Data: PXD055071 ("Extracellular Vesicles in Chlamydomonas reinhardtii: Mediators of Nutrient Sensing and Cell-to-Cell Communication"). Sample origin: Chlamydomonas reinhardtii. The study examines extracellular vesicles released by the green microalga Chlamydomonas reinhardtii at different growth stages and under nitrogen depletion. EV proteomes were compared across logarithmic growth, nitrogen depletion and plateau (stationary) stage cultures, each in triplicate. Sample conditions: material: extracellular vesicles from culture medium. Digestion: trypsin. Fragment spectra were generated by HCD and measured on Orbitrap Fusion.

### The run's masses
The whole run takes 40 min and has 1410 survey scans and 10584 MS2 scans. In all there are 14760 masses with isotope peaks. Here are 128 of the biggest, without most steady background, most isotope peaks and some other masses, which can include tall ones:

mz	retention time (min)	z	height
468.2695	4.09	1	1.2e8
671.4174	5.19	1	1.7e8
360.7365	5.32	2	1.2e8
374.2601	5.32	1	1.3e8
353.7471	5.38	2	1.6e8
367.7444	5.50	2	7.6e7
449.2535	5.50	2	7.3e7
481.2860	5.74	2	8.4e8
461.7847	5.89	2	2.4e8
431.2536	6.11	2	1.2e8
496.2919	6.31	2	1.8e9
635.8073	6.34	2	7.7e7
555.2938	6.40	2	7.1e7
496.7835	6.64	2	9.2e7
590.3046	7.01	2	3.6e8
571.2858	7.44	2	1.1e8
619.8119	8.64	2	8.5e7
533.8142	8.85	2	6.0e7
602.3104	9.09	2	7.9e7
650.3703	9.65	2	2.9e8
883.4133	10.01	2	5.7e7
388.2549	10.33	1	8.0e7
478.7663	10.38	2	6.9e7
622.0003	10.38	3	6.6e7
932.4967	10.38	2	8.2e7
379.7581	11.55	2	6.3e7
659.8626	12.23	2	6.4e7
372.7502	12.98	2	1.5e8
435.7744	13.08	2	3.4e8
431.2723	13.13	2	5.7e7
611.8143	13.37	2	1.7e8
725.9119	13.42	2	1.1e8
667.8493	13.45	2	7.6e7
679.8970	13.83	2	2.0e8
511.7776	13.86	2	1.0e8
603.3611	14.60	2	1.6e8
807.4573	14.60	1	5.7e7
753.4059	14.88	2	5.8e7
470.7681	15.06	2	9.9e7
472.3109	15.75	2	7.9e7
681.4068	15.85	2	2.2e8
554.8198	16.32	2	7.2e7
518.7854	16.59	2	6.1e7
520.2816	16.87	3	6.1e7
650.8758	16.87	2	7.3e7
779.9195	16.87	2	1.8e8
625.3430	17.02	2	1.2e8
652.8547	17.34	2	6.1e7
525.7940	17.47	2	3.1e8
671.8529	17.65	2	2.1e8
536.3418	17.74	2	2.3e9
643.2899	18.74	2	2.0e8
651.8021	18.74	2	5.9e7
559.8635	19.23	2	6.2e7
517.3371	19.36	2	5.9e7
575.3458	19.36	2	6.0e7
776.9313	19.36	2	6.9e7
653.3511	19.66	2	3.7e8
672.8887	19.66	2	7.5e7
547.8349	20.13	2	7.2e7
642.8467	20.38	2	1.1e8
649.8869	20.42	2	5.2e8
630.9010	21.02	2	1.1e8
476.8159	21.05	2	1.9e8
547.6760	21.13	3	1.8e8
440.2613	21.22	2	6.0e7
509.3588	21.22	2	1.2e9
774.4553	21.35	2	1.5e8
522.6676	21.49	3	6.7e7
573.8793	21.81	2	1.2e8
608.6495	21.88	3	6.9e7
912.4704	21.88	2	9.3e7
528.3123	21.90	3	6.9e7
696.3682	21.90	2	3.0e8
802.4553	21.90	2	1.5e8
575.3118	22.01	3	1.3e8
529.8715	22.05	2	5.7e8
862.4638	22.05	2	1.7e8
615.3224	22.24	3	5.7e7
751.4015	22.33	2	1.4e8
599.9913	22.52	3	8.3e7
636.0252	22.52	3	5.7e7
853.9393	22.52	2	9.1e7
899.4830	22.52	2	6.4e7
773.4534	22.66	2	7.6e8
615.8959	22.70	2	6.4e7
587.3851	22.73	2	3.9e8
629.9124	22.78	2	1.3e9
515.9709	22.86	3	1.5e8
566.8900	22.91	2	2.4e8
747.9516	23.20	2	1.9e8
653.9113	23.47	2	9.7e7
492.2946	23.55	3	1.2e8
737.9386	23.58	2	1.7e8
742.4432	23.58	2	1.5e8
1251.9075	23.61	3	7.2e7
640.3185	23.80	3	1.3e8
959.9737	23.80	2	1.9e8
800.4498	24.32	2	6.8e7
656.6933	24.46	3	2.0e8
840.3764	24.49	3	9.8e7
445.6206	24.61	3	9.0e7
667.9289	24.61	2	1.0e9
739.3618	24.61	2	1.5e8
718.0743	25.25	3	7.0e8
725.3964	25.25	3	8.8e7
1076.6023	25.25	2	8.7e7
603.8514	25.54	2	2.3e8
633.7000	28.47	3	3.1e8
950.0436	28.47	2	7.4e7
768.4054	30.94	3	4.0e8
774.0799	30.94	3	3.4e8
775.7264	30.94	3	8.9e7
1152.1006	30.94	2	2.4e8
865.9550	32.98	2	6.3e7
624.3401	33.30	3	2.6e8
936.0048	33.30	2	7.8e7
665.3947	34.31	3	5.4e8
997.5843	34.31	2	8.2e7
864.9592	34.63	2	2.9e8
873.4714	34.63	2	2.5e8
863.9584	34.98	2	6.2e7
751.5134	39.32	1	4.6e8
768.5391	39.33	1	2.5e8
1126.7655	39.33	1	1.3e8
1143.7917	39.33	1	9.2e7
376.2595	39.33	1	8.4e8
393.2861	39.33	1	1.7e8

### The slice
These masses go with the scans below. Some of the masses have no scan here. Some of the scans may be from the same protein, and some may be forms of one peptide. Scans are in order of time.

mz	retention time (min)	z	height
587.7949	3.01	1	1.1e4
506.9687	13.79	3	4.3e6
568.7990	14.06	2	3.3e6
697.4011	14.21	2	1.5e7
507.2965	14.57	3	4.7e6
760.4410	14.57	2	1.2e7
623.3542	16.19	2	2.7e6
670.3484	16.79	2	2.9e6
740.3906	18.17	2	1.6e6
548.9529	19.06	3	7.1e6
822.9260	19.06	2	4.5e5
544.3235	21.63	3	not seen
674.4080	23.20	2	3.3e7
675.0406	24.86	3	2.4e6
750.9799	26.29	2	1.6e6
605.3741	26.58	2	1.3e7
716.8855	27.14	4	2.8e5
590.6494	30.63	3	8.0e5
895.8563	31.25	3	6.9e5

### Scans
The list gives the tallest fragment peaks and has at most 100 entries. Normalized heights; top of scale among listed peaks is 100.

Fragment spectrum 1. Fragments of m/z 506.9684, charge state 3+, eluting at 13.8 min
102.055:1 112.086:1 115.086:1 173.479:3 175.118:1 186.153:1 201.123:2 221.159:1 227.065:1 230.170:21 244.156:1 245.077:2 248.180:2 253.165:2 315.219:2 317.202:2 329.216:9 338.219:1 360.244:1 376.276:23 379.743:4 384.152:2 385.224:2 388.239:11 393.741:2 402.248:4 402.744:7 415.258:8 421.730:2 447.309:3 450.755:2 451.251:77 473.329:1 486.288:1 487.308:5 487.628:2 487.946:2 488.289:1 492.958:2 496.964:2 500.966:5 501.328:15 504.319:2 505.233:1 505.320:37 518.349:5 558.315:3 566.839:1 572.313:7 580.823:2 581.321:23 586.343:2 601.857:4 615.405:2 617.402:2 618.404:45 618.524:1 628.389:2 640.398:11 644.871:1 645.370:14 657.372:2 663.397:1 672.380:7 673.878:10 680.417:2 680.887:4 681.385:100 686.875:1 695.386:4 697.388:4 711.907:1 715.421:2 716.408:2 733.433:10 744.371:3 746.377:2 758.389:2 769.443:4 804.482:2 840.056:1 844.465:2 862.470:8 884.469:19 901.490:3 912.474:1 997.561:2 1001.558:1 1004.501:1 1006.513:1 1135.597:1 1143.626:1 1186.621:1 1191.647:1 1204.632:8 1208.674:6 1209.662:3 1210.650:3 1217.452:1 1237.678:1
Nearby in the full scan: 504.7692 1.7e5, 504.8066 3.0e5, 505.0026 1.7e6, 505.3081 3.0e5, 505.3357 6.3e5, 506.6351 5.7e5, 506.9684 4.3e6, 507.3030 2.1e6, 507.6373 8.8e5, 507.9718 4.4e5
Sequences that fit:
  (tmt)-SAIREDIEK(tmt): almost certain
From: Uncharacterized protein (CHLRE_06g269950v5, A8HW56)
Ion assignments: 102.055 = Imm-E | 112.086 = Imm-R-17 | 227.065 = int ED-18 | 230.170 = tag ion | 244.156 = y2-18^2 | 245.077 = int ED | 253.165 = y2^2 | 317.202 = b1 | 329.216 = b4^2 | 360.244 = a2 | 376.276 = y1 | 385.224 = b5-17^2 | 388.239 = b2 | 393.741 = b5^2 | 451.251 = b6^2 | 473.329 = a3 | 487.308 = y2-18 | 488.289 = y2-17 | 500.966 = prec-18^3 | 501.328 = b3 | 505.320 = y2 | 572.313 = b8^2 | 601.857 = y8^2 | 618.404 = y3 | 640.398 = b4-17 | 715.421 = y4-18 | 716.408 = y4-17 | 733.433 = y4 | 769.443 = b5-17 | 844.465 = y5-18 | 862.470 = y5 | 884.469 = b6-17 | 901.490 = b6 | 997.561 = b7-17 | 1001.558 = y6-17 | 1143.626 = b8

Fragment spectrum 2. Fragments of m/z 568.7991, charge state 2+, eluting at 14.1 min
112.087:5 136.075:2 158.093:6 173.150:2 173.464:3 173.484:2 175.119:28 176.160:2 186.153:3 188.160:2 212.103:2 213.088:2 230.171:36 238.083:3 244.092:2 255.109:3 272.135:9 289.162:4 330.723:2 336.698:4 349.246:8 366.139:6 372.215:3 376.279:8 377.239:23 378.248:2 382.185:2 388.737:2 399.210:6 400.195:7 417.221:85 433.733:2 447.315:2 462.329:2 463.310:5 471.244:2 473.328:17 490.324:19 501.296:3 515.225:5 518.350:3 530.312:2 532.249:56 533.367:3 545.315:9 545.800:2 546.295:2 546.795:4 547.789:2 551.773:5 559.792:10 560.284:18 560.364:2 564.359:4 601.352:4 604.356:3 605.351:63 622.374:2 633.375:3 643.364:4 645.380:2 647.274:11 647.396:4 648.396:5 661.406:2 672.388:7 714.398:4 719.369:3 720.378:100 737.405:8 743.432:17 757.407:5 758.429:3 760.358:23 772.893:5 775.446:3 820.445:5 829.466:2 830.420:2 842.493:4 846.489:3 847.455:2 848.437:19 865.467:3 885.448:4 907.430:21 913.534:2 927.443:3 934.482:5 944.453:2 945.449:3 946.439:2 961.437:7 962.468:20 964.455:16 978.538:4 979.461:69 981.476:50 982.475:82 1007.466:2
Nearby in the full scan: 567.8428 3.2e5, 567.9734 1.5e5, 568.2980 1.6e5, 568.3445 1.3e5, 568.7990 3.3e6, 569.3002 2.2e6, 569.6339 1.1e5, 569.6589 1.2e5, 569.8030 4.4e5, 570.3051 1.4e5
Sequences that fit:
  (tmt)-FLDDQNR: almost certain
From: 40S ribosomal protein S28 (CHLRE_12g510450v5, A0A2K3D2K9)
Ion assignments: 112.087 = Imm-R-17 | 158.093 = y1-17 | 175.119 = y1 | 230.171 = tag ion | 244.092 = int DQ | 272.135 = y2-17 | 289.162 = y2 | 349.246 = a1 | 377.239 = b1 | 399.210 = y3-18 | 400.195 = y3-17 | 417.221 = y3 | 462.329 = a2 | 490.324 = b2 | 515.225 = y4-17 | 532.249 = y4 | 559.792 = prec-18^2 | 560.284 = prec-17^2 | 605.351 = b3 | 647.274 = y5 | 720.378 = b4 | 760.358 = y6 | 820.445 = a5 | 830.420 = b5-18 | 848.437 = b5 | 945.449 = b6-17

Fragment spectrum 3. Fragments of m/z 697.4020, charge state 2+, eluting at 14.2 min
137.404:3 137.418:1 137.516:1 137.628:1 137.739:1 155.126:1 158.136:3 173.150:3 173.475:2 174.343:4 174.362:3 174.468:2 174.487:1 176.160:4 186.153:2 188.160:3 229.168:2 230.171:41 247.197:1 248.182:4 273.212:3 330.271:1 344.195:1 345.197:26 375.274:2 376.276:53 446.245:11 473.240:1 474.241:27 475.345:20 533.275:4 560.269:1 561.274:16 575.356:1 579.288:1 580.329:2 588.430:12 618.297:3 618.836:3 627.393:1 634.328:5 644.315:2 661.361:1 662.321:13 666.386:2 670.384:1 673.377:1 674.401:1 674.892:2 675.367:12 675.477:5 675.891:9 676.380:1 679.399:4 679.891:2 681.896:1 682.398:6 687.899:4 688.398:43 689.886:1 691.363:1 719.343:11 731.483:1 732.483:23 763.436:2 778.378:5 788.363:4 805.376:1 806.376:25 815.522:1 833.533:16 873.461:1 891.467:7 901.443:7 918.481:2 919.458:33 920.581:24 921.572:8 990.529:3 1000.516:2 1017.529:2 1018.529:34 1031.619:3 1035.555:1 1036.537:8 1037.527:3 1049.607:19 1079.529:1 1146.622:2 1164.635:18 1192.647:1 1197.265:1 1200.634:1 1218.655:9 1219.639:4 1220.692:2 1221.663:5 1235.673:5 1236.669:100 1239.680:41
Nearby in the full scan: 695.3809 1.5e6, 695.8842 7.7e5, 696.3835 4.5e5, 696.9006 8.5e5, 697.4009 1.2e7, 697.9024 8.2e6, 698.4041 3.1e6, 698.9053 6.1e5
Sequences that fit:
  (tmt)-DESTGSLVK(tmt): almost certain
From: Transmembrane 9 superfamily member (CHLRE_10g439850v5, A8IIL1)
Ion assignments: 230.171 = tag ion | 345.197 = b1 | 376.276 = y1 | 446.245 = a2 | 474.241 = b2 | 475.345 = y2 | 533.275 = a3 | 561.274 = b3 | 588.430 = y3 | 634.328 = a4 | 644.315 = b4-18 | 662.321 = b4 | 688.398 = prec-18^2 | 719.343 = b5 | 732.483 = y5 | 778.378 = a6 | 788.363 = b6-18 | 806.376 = b6 | 815.522 = y6-18 | 833.533 = y6 | 891.467 = a7 | 901.443 = b7-18 | 919.458 = b7 | 990.529 = a8 | 1000.516 = b8-18 | 1018.529 = b8 | 1049.607 = y8

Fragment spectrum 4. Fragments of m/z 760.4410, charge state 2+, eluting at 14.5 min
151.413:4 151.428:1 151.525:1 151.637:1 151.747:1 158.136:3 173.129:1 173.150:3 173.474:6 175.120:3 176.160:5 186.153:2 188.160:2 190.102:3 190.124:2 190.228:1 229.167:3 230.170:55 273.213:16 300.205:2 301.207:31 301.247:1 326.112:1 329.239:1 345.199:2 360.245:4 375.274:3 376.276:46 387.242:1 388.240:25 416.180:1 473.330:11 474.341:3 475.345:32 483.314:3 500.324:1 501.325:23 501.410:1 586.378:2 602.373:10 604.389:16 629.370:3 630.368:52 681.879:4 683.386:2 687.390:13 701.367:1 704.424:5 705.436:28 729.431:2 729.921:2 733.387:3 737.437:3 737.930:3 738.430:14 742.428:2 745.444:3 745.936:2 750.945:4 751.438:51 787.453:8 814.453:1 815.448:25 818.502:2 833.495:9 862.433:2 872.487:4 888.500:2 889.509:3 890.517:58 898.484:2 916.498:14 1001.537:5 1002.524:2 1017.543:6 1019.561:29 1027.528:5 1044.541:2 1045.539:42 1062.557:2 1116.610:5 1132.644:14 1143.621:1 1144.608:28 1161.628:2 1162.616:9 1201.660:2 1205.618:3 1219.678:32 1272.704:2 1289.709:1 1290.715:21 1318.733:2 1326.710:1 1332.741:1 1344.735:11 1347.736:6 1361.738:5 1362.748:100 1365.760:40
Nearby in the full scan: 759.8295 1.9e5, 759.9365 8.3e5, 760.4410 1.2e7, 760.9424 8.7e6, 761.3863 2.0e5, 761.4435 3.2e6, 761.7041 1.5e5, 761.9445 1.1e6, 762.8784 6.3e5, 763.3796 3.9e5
Sequences that fit:
  (tmt)-ASLEGQTEVK(tmt): almost certain
From: Transmembrane 9 superfamily member (CHLRE_10g439850v5, A8IIL1)
Ion assignments: 230.170 = tag ion | 273.213 = a1 | 301.207 = b1 | 360.245 = a2 | 376.276 = y1 | 388.240 = b2 | 416.180 = int EGQT | 473.330 = a3 | 475.345 = y2 | 483.314 = b3-18 | 501.325 = b3 | 586.378 = y3-18 | 602.373 = a4 | 604.389 = y3 | 630.368 = b4 | 687.390 = b5 | 705.436 = y4 | 751.438 = prec-18^2 | 787.453 = a6 | 815.448 = b6 | 833.495 = y5 | 888.500 = a7 | 890.517 = y6 | 898.484 = b7-18 | 916.498 = b7 | 1002.524 = y7-17 | 1017.543 = a8 | 1019.561 = y7 | 1027.528 = b8-18 | 1045.539 = b8 | 1116.610 = a9 | 1132.644 = y8 | 1144.608 = b9 | 1201.660 = y9-18 | 1219.678 = y9

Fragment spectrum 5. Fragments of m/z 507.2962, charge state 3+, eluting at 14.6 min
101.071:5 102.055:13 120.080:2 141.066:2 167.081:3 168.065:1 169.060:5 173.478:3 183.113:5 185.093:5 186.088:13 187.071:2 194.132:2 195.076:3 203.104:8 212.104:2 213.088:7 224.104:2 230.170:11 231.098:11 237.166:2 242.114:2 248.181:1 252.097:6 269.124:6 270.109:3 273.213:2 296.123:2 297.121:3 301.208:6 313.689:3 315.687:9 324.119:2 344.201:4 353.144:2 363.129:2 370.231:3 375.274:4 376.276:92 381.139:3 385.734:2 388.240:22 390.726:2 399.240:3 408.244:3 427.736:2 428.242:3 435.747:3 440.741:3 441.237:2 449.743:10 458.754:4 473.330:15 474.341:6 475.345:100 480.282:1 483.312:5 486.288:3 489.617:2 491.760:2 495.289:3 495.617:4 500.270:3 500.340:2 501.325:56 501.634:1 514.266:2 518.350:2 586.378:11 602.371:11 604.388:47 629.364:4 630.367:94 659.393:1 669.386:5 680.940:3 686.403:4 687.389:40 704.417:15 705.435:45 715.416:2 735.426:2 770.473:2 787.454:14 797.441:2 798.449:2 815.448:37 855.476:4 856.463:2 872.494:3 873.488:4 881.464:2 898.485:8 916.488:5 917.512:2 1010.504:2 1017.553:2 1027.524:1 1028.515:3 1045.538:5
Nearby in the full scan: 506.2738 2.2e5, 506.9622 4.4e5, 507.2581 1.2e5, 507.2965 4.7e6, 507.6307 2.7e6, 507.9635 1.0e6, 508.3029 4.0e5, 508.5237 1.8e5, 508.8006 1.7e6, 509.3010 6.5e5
The same neutral mass as scan 4, in a different charge state and at about the same time. The peaks in common include scan 4's b5, b6, b7, b8, y1, y2, y3 and y4.
Sequences that fit:
  (tmt)-ASLEGQTEVK(tmt): almost certain
From: Transmembrane 9 superfamily member (CHLRE_10g439850v5, A8IIL1)
Ion assignments: 101.071 = Imm-Q | 102.055 = Imm-E | 169.060 = int EG-18 | 186.088 = int GQ | 187.071 = int EG | 203.104 = int TE-28 | 213.088 = int TE-18 | 230.170 = tag ion | 231.098 = int TE | 273.213 = a1 | 301.208 = b1 | 370.231 = b2-18 | 376.276 = y1 | 388.240 = b2 | 408.244 = y5-18^2 | 473.330 = a3 | 475.345 = y2 | 483.312 = b3-18 | 501.325 = b3 | 586.378 = y3-18 | 602.371 = a4 | 604.388 = y3 | 630.367 = b4 | 659.393 = a5 | 687.389 = b5 | 705.435 = y4 | 787.454 = a6 | 797.441 = b6-18 | 815.448 = b6 | 873.488 = y6-17 | 898.485 = b7-18 | 916.488 = b7 | 1027.524 = b8-18 | 1028.515 = b8-17 | 1045.538 = b8

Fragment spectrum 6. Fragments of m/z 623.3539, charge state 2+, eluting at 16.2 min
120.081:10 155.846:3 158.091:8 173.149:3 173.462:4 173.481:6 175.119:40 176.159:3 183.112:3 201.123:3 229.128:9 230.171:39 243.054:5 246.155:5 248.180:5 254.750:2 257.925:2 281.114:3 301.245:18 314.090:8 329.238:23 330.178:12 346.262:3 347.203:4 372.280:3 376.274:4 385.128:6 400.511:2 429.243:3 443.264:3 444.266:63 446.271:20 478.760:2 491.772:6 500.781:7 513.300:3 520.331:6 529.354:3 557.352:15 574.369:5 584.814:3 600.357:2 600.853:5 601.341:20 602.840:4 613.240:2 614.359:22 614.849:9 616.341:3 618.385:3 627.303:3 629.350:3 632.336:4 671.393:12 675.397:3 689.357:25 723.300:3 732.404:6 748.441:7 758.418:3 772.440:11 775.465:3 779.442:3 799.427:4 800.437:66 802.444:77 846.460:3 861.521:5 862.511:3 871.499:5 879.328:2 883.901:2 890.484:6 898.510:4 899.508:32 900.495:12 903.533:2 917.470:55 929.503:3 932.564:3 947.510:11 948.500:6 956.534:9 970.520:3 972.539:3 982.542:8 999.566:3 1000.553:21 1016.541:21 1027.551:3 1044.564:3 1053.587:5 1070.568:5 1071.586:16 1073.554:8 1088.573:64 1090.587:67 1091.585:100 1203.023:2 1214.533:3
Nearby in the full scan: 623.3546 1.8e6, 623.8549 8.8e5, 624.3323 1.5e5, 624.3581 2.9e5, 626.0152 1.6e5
Sequences that fit:
  (tmt)-VDIGGEVTAR: almost certain
From: Dihydrolipoyl dehydrogenase (CHLRE_01g016514v5, A0A2K3E5S1)
Ion assignments: 158.091 = y1-17 | 175.119 = y1 | 183.112 = int VT-18 | 201.123 = int VT | 229.128 = y2-17 | 230.171 = tag ion | 246.155 = y2 | 301.245 = a1 | 329.238 = b1 | 330.178 = y3-17 | 347.203 = y3 | 429.243 = y4-17 | 444.266 = b2 | 446.271 = y4 | 529.354 = a3 | 557.352 = b3 | 632.336 = y6 | 671.393 = b5 | 689.357 = y7 | 772.440 = a6 | 800.437 = b6 | 802.444 = y8 | 899.508 = b7 | 917.470 = y9 | 982.542 = b8-18 | 1000.553 = b8 | 1053.587 = b9-18 | 1071.586 = b9

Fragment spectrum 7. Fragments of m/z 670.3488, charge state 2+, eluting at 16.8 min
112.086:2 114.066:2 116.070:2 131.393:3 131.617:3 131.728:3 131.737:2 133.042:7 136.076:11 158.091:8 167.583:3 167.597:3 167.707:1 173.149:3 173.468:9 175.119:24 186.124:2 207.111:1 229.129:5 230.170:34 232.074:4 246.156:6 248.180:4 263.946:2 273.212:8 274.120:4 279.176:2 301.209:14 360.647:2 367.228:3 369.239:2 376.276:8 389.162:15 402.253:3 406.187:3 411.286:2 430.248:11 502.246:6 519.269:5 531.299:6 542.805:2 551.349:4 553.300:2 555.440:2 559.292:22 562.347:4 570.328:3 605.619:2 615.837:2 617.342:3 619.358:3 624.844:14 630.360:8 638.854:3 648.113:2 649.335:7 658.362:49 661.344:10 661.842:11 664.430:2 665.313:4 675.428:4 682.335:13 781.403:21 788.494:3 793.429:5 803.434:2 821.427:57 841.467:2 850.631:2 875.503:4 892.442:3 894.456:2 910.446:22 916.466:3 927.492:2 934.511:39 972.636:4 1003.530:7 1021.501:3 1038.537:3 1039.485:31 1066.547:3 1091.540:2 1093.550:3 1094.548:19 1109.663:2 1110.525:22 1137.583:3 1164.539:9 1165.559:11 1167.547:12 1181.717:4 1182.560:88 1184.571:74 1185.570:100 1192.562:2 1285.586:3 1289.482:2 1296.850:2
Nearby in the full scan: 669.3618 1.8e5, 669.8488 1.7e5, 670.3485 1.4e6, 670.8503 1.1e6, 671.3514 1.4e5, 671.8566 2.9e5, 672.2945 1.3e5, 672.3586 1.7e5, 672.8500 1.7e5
Sequences that fit:
  (tmt)-AEEVYLC(cam)AR: almost certain
From: Uncharacterized protein (CHLRE_14g613800v5, A0A2K3CXF9)
Ion assignments: 112.086 = Imm-R-17 | 133.042 = Imm-C(cam) | 136.076 = Imm-Y | 158.091 = y1-17 | 175.119 = y1 | 229.129 = y2-17 | 230.170 = tag ion | 232.074 = int C(cam)A | 246.156 = y2 | 273.212 = a1 | 274.120 = int LC(cam) | 301.209 = b1 | 389.162 = y3-17 | 402.253 = a2 | 406.187 = y3 | 430.248 = b2 | 502.246 = y4-17 | 519.269 = y4 | 531.299 = a3 | 559.292 = b3 | 658.362 = b4 | 661.344 = prec-18^2 | 661.842 = prec-17^2 | 665.313 = y5-17 | 682.335 = y5 | 781.403 = y6 | 793.429 = a5 | 821.427 = b5 | 892.442 = y7-18 | 910.446 = y7 | 934.511 = b6 | 1039.485 = y8 | 1066.547 = a7 | 1094.548 = b7

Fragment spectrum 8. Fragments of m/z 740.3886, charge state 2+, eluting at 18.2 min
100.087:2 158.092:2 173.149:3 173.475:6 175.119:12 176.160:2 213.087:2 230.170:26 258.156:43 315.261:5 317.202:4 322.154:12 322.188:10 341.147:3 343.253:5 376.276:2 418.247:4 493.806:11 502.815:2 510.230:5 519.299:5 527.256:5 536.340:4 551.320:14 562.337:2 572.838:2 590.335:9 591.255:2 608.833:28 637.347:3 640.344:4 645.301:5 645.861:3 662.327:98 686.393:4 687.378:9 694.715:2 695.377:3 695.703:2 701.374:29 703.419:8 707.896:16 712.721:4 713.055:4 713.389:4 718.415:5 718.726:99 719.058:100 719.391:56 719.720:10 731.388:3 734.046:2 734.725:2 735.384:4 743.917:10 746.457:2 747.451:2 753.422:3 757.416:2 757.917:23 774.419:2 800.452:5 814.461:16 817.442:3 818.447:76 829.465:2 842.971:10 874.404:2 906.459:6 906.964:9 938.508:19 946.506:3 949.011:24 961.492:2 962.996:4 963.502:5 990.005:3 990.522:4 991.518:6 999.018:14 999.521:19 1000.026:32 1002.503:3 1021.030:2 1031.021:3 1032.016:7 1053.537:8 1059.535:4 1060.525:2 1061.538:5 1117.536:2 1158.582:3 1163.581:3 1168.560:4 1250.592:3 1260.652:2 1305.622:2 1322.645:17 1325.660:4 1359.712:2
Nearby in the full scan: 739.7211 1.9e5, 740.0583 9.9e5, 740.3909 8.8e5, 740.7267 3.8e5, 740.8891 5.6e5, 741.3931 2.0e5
Sequences that fit:
  (tmt)-STTALDPNEFR: almost certain
From: FAD-binding FR-type domain-containing protein (CHLRE_11g481126v5, A0A2K3D8R9)
Ion assignments: 158.092 = y1-17 | 175.119 = y1 | 230.170 = tag ion | 317.202 = b1 | 322.188 = y2 | 341.147 = int PNE | 418.247 = b2 | 519.299 = b3 | 562.337 = a4 | 590.335 = b4 | 645.301 = y5-17 | 662.327 = y5 | 703.419 = b5 | 731.388 = prec-18^2 | 818.447 = b6 | 1158.582 = b9 | 1163.581 = y10

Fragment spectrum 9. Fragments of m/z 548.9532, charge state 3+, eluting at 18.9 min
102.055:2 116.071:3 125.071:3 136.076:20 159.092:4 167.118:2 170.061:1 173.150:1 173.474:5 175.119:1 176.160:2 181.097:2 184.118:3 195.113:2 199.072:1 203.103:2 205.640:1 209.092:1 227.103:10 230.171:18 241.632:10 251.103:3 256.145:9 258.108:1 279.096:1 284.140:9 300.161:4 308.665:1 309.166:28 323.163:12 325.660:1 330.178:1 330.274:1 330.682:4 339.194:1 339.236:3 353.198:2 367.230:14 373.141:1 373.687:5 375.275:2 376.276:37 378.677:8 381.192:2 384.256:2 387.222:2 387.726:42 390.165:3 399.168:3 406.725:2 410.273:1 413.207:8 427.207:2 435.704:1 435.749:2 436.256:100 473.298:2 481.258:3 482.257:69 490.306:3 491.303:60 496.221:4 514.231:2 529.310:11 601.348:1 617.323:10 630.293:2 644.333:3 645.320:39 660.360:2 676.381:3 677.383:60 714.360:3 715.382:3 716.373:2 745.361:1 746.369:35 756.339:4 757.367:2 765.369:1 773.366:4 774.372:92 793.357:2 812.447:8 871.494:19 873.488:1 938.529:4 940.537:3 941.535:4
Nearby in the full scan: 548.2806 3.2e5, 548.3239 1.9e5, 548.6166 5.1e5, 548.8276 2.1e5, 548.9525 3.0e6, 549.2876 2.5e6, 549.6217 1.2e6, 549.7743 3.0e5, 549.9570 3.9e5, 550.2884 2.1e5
Sequences that fit:
  (tmt)-HDYEPPWDK(tmt): almost certain
From: Transmembrane 9 superfamily member (CHLRE_10g439850v5, A8IIL1)
Ion assignments: 102.055 = Imm-E | 136.076 = Imm-Y | 159.092 = Imm-W | 167.118 = int PP-28 | 184.118 = b1^2 | 195.113 = int PP | 209.092 = int EP-18 | 227.103 = int EP | 230.171 = tag ion | 241.632 = b2^2 | 251.103 = int DY-28 | 256.145 = int PW-28 | 279.096 = int DY | 284.140 = int PW | 323.163 = b3^2 | 330.682 = y3-17^2 | 339.194 = y3^2 | 339.236 = a1 | 367.230 = b1 | 376.276 = y1 | 378.677 = b4-18^2 | 381.192 = int PPW | 387.726 = y4^2 | 390.165 = int YEP | 399.168 = int PWD | 427.207 = b5-18^2 | 473.298 = y2-18 | 482.257 = b2 | 491.303 = y2 | 496.221 = int PPWD | 617.323 = a3 | 645.320 = b3 | 660.360 = y3-17 | 677.383 = y3 | 871.494 = y5

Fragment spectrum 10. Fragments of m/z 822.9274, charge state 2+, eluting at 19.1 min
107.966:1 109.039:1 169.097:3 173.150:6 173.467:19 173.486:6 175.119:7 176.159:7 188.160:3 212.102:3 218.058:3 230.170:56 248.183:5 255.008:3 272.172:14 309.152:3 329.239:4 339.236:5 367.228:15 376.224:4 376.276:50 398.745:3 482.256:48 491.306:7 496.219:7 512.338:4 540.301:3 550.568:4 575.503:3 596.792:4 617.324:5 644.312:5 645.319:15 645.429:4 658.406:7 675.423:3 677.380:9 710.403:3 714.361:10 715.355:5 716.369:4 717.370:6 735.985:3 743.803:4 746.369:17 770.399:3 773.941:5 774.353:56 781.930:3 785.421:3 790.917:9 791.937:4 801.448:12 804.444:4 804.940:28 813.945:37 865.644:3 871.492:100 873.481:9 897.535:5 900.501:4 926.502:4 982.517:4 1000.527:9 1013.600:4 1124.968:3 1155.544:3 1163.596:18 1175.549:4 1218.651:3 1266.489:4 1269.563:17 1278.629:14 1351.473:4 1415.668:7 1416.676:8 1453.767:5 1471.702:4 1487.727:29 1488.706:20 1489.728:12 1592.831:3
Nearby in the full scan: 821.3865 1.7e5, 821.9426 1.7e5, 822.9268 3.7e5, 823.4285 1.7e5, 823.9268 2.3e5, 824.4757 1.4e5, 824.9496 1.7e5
The same neutral mass as scan 9, at another charge and at about the same time. Shared peaks include that scan's b1, b2, b3, y1, y2, y3 and y5.
Sequences that fit:
  (tmt)-HDYEPPWDK(tmt): almost certain
From: Transmembrane 9 superfamily member (CHLRE_10g439850v5, A8IIL1)
Ion assignments: 230.170 = tag ion | 339.236 = a1 | 367.228 = b1 | 376.276 = y1 | 482.256 = b2 | 491.306 = y2 | 496.219 = int PPWD | 617.324 = a3 | 645.319 = b3 | 677.380 = y3 | 746.369 = a4 | 774.353 = b4 | 871.492 = y5 | 982.517 = y6-18 | 1000.527 = y6 | 1163.596 = y7 | 1269.563 = b8 | 1278.629 = y8

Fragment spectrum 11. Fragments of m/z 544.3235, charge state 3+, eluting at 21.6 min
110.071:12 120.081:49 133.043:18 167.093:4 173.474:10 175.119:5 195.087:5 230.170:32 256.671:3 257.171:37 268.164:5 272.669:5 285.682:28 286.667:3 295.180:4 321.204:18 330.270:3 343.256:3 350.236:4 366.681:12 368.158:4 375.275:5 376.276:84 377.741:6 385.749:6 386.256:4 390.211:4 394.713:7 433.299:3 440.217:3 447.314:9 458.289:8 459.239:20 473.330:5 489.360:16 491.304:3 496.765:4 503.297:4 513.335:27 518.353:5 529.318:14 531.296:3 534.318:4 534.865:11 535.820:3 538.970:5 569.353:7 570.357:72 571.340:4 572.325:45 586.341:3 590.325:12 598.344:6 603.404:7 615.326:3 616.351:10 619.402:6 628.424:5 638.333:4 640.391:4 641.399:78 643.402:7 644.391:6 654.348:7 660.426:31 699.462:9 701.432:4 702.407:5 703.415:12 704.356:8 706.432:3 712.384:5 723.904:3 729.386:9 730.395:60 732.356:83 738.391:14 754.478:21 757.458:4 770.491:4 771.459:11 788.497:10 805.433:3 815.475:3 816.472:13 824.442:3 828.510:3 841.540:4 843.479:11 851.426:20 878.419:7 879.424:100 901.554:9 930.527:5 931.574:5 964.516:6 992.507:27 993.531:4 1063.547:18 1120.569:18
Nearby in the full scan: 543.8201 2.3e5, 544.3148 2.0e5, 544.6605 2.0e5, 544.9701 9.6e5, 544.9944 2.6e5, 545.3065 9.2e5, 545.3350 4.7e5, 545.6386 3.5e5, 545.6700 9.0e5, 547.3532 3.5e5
Sequences that fit:
  (tmt)-DLASNIQGNLK(tmt): almost certain
From: Dihydrolipoyl dehydrogenase (CHLRE_01g016514v5, A0A2K3E5S1)
Ion assignments: 230.170 = tag ion | 376.276 = y1 | 489.360 = y2 | 529.318 = b3 | 598.344 = b4-18 | 603.404 = y3 | 616.351 = b4 | 643.402 = y4-17 | 660.426 = y4 | 712.384 = b5-18 | 730.395 = b5 | 771.459 = y5-17 | 843.479 = b6
Looks chimeric with: (tmt)-NDIC(cam)FLAGHK(tmt) (3+, m/z 544.97): 459.239 = b2 | 513.335 = y2 | 570.357 = y3 | 572.325 = b3 | 732.356 = b4 | 754.478 = y5 | 879.424 = b5 | 992.507 = b6 | 1063.547 = b7 | 1120.569 = b8

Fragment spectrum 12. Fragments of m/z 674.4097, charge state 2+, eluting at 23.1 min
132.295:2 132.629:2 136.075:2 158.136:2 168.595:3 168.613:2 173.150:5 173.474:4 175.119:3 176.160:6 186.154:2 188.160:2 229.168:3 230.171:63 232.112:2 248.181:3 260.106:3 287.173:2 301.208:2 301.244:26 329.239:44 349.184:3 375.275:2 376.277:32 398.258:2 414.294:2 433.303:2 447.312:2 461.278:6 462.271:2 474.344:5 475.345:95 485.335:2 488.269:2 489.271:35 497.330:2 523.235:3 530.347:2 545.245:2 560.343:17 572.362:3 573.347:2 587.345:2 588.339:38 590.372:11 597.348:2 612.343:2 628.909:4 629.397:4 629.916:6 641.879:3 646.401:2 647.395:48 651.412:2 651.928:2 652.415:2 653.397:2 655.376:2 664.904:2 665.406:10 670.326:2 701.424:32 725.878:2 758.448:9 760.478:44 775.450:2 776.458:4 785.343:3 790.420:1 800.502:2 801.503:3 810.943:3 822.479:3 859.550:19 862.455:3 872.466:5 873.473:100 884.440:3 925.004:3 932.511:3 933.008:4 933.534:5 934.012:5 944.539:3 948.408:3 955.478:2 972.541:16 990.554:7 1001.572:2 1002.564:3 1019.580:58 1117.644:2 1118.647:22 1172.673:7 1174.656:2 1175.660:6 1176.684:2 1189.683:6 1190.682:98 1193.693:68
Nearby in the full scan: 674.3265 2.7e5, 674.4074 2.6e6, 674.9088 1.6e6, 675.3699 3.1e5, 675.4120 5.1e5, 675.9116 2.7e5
Sequences that fit:
  (tmt)-VC(cam)VLGDVK(tmt): almost certain
From: Ribosomal protein (CHLRE_02g101350v5, A8I4T2)
Ion assignments: 230.171 = tag ion | 232.112 = int C(cam)V-28 | 260.106 = int C(cam)V | 301.244 = a1 | 329.239 = b1 | 376.277 = y1 | 461.278 = a2 | 475.345 = y2 | 489.271 = b2 | 560.343 = a3 | 572.362 = y3-18 | 573.347 = y3-17 | 588.339 = b3 | 590.372 = y3 | 647.395 = y4 | 665.406 = prec-18^2 | 701.424 = b4 | 758.448 = b5 | 760.478 = y5 | 859.550 = y6 | 873.473 = b6 | 972.541 = b7 | 1001.572 = y7-18 | 1019.580 = y7

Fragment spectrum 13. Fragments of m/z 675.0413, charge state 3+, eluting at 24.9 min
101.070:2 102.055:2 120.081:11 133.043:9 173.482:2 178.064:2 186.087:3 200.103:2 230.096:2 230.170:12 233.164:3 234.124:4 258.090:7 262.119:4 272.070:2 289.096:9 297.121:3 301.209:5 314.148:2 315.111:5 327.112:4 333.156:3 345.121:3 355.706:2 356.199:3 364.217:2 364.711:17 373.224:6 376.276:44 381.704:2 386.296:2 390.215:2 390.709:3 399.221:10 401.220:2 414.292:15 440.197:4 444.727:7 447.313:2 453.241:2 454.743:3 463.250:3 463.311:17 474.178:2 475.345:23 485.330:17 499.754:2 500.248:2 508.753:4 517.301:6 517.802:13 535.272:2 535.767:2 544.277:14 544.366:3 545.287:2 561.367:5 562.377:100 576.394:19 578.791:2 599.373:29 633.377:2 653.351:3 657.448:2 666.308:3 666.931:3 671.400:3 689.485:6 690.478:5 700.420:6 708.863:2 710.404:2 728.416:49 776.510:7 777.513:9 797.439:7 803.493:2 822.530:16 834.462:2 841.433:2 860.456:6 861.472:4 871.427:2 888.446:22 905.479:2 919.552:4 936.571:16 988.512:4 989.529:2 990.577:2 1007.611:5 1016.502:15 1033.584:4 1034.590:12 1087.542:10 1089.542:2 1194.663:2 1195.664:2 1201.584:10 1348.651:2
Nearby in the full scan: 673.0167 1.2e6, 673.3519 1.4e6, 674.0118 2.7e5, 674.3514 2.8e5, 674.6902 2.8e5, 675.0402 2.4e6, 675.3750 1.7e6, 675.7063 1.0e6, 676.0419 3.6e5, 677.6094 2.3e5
Sequences that fit:
  (tmt)-AIANEC(cam)QANFISVK(tmt): almost certain
From: Uncharacterized protein (CHLRE_06g269950v5, A8HW56)
Ion assignments: 101.070 = Imm-Q | 102.055 = Imm-E | 120.081 = Imm-F | 133.043 = Imm-C(cam) | 186.087 = int AN | 200.103 = int QA | 230.170 = tag ion | 234.124 = int NF-28 | 262.119 = int NF | 289.096 = int C(cam)Q | 301.209 = b1 | 314.148 = int QAN | 333.156 = int ANF | 376.276 = y1 | 386.296 = a2 | 414.292 = b2 | 474.178 = int C(cam)QAN | 475.345 = y2 | 485.330 = b3 | 544.366 = y3-18 | 562.377 = y3 | 599.373 = b4 | 657.448 = y4-18 | 700.420 = a5 | 710.404 = b5-18 | 728.416 = b5 | 822.530 = y5 | 860.456 = a6 | 871.427 = b6-17 | 888.446 = b6 | 919.552 = y6-17 | 936.571 = y6 | 988.512 = a7 | 990.577 = y7-17 | 1007.611 = y7 | 1016.502 = b7 | 1087.542 = b8 | 1201.584 = b9 | 1348.651 = b10

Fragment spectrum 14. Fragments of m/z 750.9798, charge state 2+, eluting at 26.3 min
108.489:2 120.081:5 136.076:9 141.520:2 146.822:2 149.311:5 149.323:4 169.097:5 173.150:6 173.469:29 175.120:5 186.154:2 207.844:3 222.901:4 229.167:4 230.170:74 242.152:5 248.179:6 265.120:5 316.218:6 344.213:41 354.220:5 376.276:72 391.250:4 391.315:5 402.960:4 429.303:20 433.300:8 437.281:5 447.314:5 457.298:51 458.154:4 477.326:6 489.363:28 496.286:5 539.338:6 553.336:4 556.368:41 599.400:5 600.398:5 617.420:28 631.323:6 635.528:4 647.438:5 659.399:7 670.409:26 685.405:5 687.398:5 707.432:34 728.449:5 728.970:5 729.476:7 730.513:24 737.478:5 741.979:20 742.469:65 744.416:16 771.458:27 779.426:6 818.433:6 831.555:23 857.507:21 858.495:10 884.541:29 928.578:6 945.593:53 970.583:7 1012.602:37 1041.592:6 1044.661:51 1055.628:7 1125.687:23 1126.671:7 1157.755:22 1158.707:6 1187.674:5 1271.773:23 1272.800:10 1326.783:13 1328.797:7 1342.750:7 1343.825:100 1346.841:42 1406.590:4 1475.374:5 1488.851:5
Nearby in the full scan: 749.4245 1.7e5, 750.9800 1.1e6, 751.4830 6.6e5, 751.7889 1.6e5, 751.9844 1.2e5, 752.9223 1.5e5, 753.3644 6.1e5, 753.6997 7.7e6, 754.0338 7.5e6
Sequences that fit:
  (tmt)-NIVNTLQIK(tmt): almost certain
From: DNA-directed RNA polymerase subunit (rpoC1, A0A218N8D6)
Ion assignments: 230.170 = tag ion | 242.152 = int LQ | 316.218 = a1 | 344.213 = b1 | 376.276 = y1 | 429.303 = a2 | 457.298 = b2 | 489.363 = y2 | 539.338 = b3-17 | 556.368 = b3 | 600.398 = y3-17 | 617.420 = y3 | 670.409 = b4 | 741.979 = prec-18^2 | 742.469 = prec-17^2 | 771.458 = b5 | 831.555 = y5 | 884.541 = b6 | 928.578 = y6-17 | 945.593 = y6 | 1012.602 = b7 | 1044.661 = y7 | 1125.687 = b8 | 1157.755 = y8

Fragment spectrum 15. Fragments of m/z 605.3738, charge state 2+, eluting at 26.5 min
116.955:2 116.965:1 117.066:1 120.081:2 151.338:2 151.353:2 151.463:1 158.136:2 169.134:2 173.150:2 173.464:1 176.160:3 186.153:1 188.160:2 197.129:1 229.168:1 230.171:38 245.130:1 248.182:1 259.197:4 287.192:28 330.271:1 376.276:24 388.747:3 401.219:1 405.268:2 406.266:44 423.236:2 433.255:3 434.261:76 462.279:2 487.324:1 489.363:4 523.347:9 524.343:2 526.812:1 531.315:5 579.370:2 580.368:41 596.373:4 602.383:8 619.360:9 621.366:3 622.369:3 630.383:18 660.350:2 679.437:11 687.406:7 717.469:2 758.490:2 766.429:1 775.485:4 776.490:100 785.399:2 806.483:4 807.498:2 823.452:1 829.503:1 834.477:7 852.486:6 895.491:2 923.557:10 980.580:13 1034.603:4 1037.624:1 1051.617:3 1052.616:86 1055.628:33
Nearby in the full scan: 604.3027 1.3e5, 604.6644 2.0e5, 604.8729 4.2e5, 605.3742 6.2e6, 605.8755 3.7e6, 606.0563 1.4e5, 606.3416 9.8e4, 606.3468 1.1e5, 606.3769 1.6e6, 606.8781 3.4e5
Sequences that fit:
  (tmt)-GFPVGFK(tmt): almost certain
From: Transmembrane 9 superfamily member (CHLRE_10g439850v5, A8IIL1)
Ion assignments: 120.081 = Imm-F | 169.134 = int PV-28 | 197.129 = int PV | 230.171 = tag ion | 245.130 = int FP | 259.197 = a1 | 287.192 = b1 | 376.276 = y1 | 388.747 = y5^2 | 401.219 = int FPVG | 406.266 = a2 | 434.261 = b2 | 462.279 = y6^2 | 523.347 = y2 | 531.315 = b3 | 580.368 = y3 | 596.373 = prec-18^2 | 630.383 = b4 | 679.437 = y4 | 687.406 = b5 | 776.490 = y5 | 806.483 = a6 | 834.477 = b6 | 923.557 = y6

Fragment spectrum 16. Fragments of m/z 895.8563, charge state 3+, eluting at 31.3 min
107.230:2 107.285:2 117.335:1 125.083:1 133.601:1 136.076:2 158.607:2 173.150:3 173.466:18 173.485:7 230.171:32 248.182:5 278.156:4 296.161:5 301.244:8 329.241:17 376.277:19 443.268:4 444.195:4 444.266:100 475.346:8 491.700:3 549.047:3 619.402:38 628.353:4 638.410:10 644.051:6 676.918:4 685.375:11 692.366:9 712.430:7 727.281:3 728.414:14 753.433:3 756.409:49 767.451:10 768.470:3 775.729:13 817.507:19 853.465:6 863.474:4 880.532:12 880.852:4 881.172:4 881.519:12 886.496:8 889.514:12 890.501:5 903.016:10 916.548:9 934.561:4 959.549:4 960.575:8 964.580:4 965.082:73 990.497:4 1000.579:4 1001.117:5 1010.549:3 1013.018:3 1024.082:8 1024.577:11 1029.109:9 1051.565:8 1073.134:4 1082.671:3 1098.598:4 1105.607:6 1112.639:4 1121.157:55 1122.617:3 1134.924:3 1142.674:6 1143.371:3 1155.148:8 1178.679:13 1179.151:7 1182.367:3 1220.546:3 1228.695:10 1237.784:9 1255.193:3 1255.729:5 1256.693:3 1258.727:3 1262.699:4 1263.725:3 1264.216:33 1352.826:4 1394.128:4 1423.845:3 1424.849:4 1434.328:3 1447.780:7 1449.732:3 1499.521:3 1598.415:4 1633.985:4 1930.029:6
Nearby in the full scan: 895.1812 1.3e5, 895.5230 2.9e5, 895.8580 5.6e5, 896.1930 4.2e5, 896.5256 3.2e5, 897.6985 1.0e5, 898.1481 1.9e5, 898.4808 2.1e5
Sequences that fit:
  (tmt)-VDPSGAPPTPLADK(tmt)LEYVK(tmt) at M+1: almost certain
From: Prolyl endopeptidase (CHLRE_12g541800v5, A0A2K3D6V6)
Ion assignments: 136.076 = Imm-Y | 230.171 = tag ion | 296.161 = int PPT | 301.244 = a1 | 329.241 = b1 | 376.277 = y1 | 444.266 = b2 | 475.346 = y2 | 619.402 = y6^2 | 628.353 = b4 | 638.410 = y3 | 676.918 = y7^2 | 685.375 = b5 | 712.430 = y8^2 | 728.414 = a6 | 756.409 = b6 | 767.451 = y4 | 817.507 = y10^2 | 853.465 = b7 | 880.532 = y5 | 889.514 = prec-18^3 | 903.016 = b14^2 | 916.548 = y12^2 | 959.549 = b15^2 | 965.082 = y13^2 | 1024.082 = b16^2 | 1024.577 = b16^2 iso1 | 1029.109 = y15^2 | 1051.565 = b9 | 1105.607 = b17^2 | 1112.639 = y17-17^2 | 1121.157 = y17^2 | 1155.148 = b18^2 | 1178.679 = y18^2 | 1237.784 = y6 | 1352.826 = y7 | 1423.845 = y8 | 1424.849 = y8 iso1 | 1447.780 = b13 | 1633.985 = y10

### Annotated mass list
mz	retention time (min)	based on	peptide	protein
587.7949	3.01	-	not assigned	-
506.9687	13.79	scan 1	(tmt)-SAIREDIEK(tmt)	Uncharacterized protein (A8HW56)
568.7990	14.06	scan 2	(tmt)-FLDDQNR	40S ribosomal protein S28 (A0A2K3D2K9)
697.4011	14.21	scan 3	(tmt)-DESTGSLVK(tmt)	Transmembrane 9 superfamily member (A8IIL1)
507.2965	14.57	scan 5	(tmt)-ASLEGQTEVK(tmt)	Transmembrane 9 superfamily member (A8IIL1)
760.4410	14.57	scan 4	(tmt)-ASLEGQTEVK(tmt)	Transmembrane 9 superfamily member (A8IIL1)
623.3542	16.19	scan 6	(tmt)-VDIGGEVTAR	Dihydrolipoyl dehydrogenase (A0A2K3E5S1)
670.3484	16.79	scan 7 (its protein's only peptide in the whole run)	(tmt)-AEEVYLC(cam)AR	Uncharacterized protein (A0A2K3CXF9) (rests on one peptide)
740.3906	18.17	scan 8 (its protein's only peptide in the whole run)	(tmt)-STTALDPNEFR	FAD-binding FR-type domain-containing protein (A0A2K3D8R9) (rests on one peptide)
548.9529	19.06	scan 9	(tmt)-HDYEPPWDK(tmt)	Transmembrane 9 superfamily member (A8IIL1)
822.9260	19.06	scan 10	(tmt)-HDYEPPWDK(tmt)	Transmembrane 9 superfamily member (A8IIL1)
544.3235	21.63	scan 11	(tmt)-DLASNIQGNLK(tmt)	Dihydrolipoyl dehydrogenase (A0A2K3E5S1)
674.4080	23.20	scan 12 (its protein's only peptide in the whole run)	(tmt)-VC(cam)VLGDVK(tmt)	Ribosomal protein (A8I4T2) (rests on one peptide)
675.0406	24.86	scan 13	(tmt)-AIANEC(cam)QANFISVK(tmt)	Uncharacterized protein (A8HW56)
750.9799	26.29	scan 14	(tmt)-NIVNTLQIK(tmt)	rpoC1
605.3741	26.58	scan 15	(tmt)-GFPVGFK(tmt)	Transmembrane 9 superfamily member (A8IIL1)
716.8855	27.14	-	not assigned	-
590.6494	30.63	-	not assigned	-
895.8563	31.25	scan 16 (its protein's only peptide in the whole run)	(tmt)-VDPSGAPPTPLADK(tmt)LEYVK(tmt) at M+1	Prolyl endopeptidase (A0A2K3D6V6) (rests on one peptide)

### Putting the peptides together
- Scans 1 and 13: 2 peptides of Uncharacterized protein (CHLRE_06g269950v5, A8HW56). These scans cover residues 537-550 and 704-712 of its 817 residues.
- Scans 3, 4, 5, 9, 10 and 15: 4 peptides of Transmembrane 9 superfamily member (CHLRE_10g439850v5, A8IIL1). These scans cover residues 141-149, 154-170 and 206-214 of its 639 residues.
- Scans 6 and 11: 2 peptides of Dihydrolipoyl dehydrogenase (CHLRE_01g016514v5, A0A2K3E5S1). These scans cover residues 172-182 and 213-222 of its 585 residues.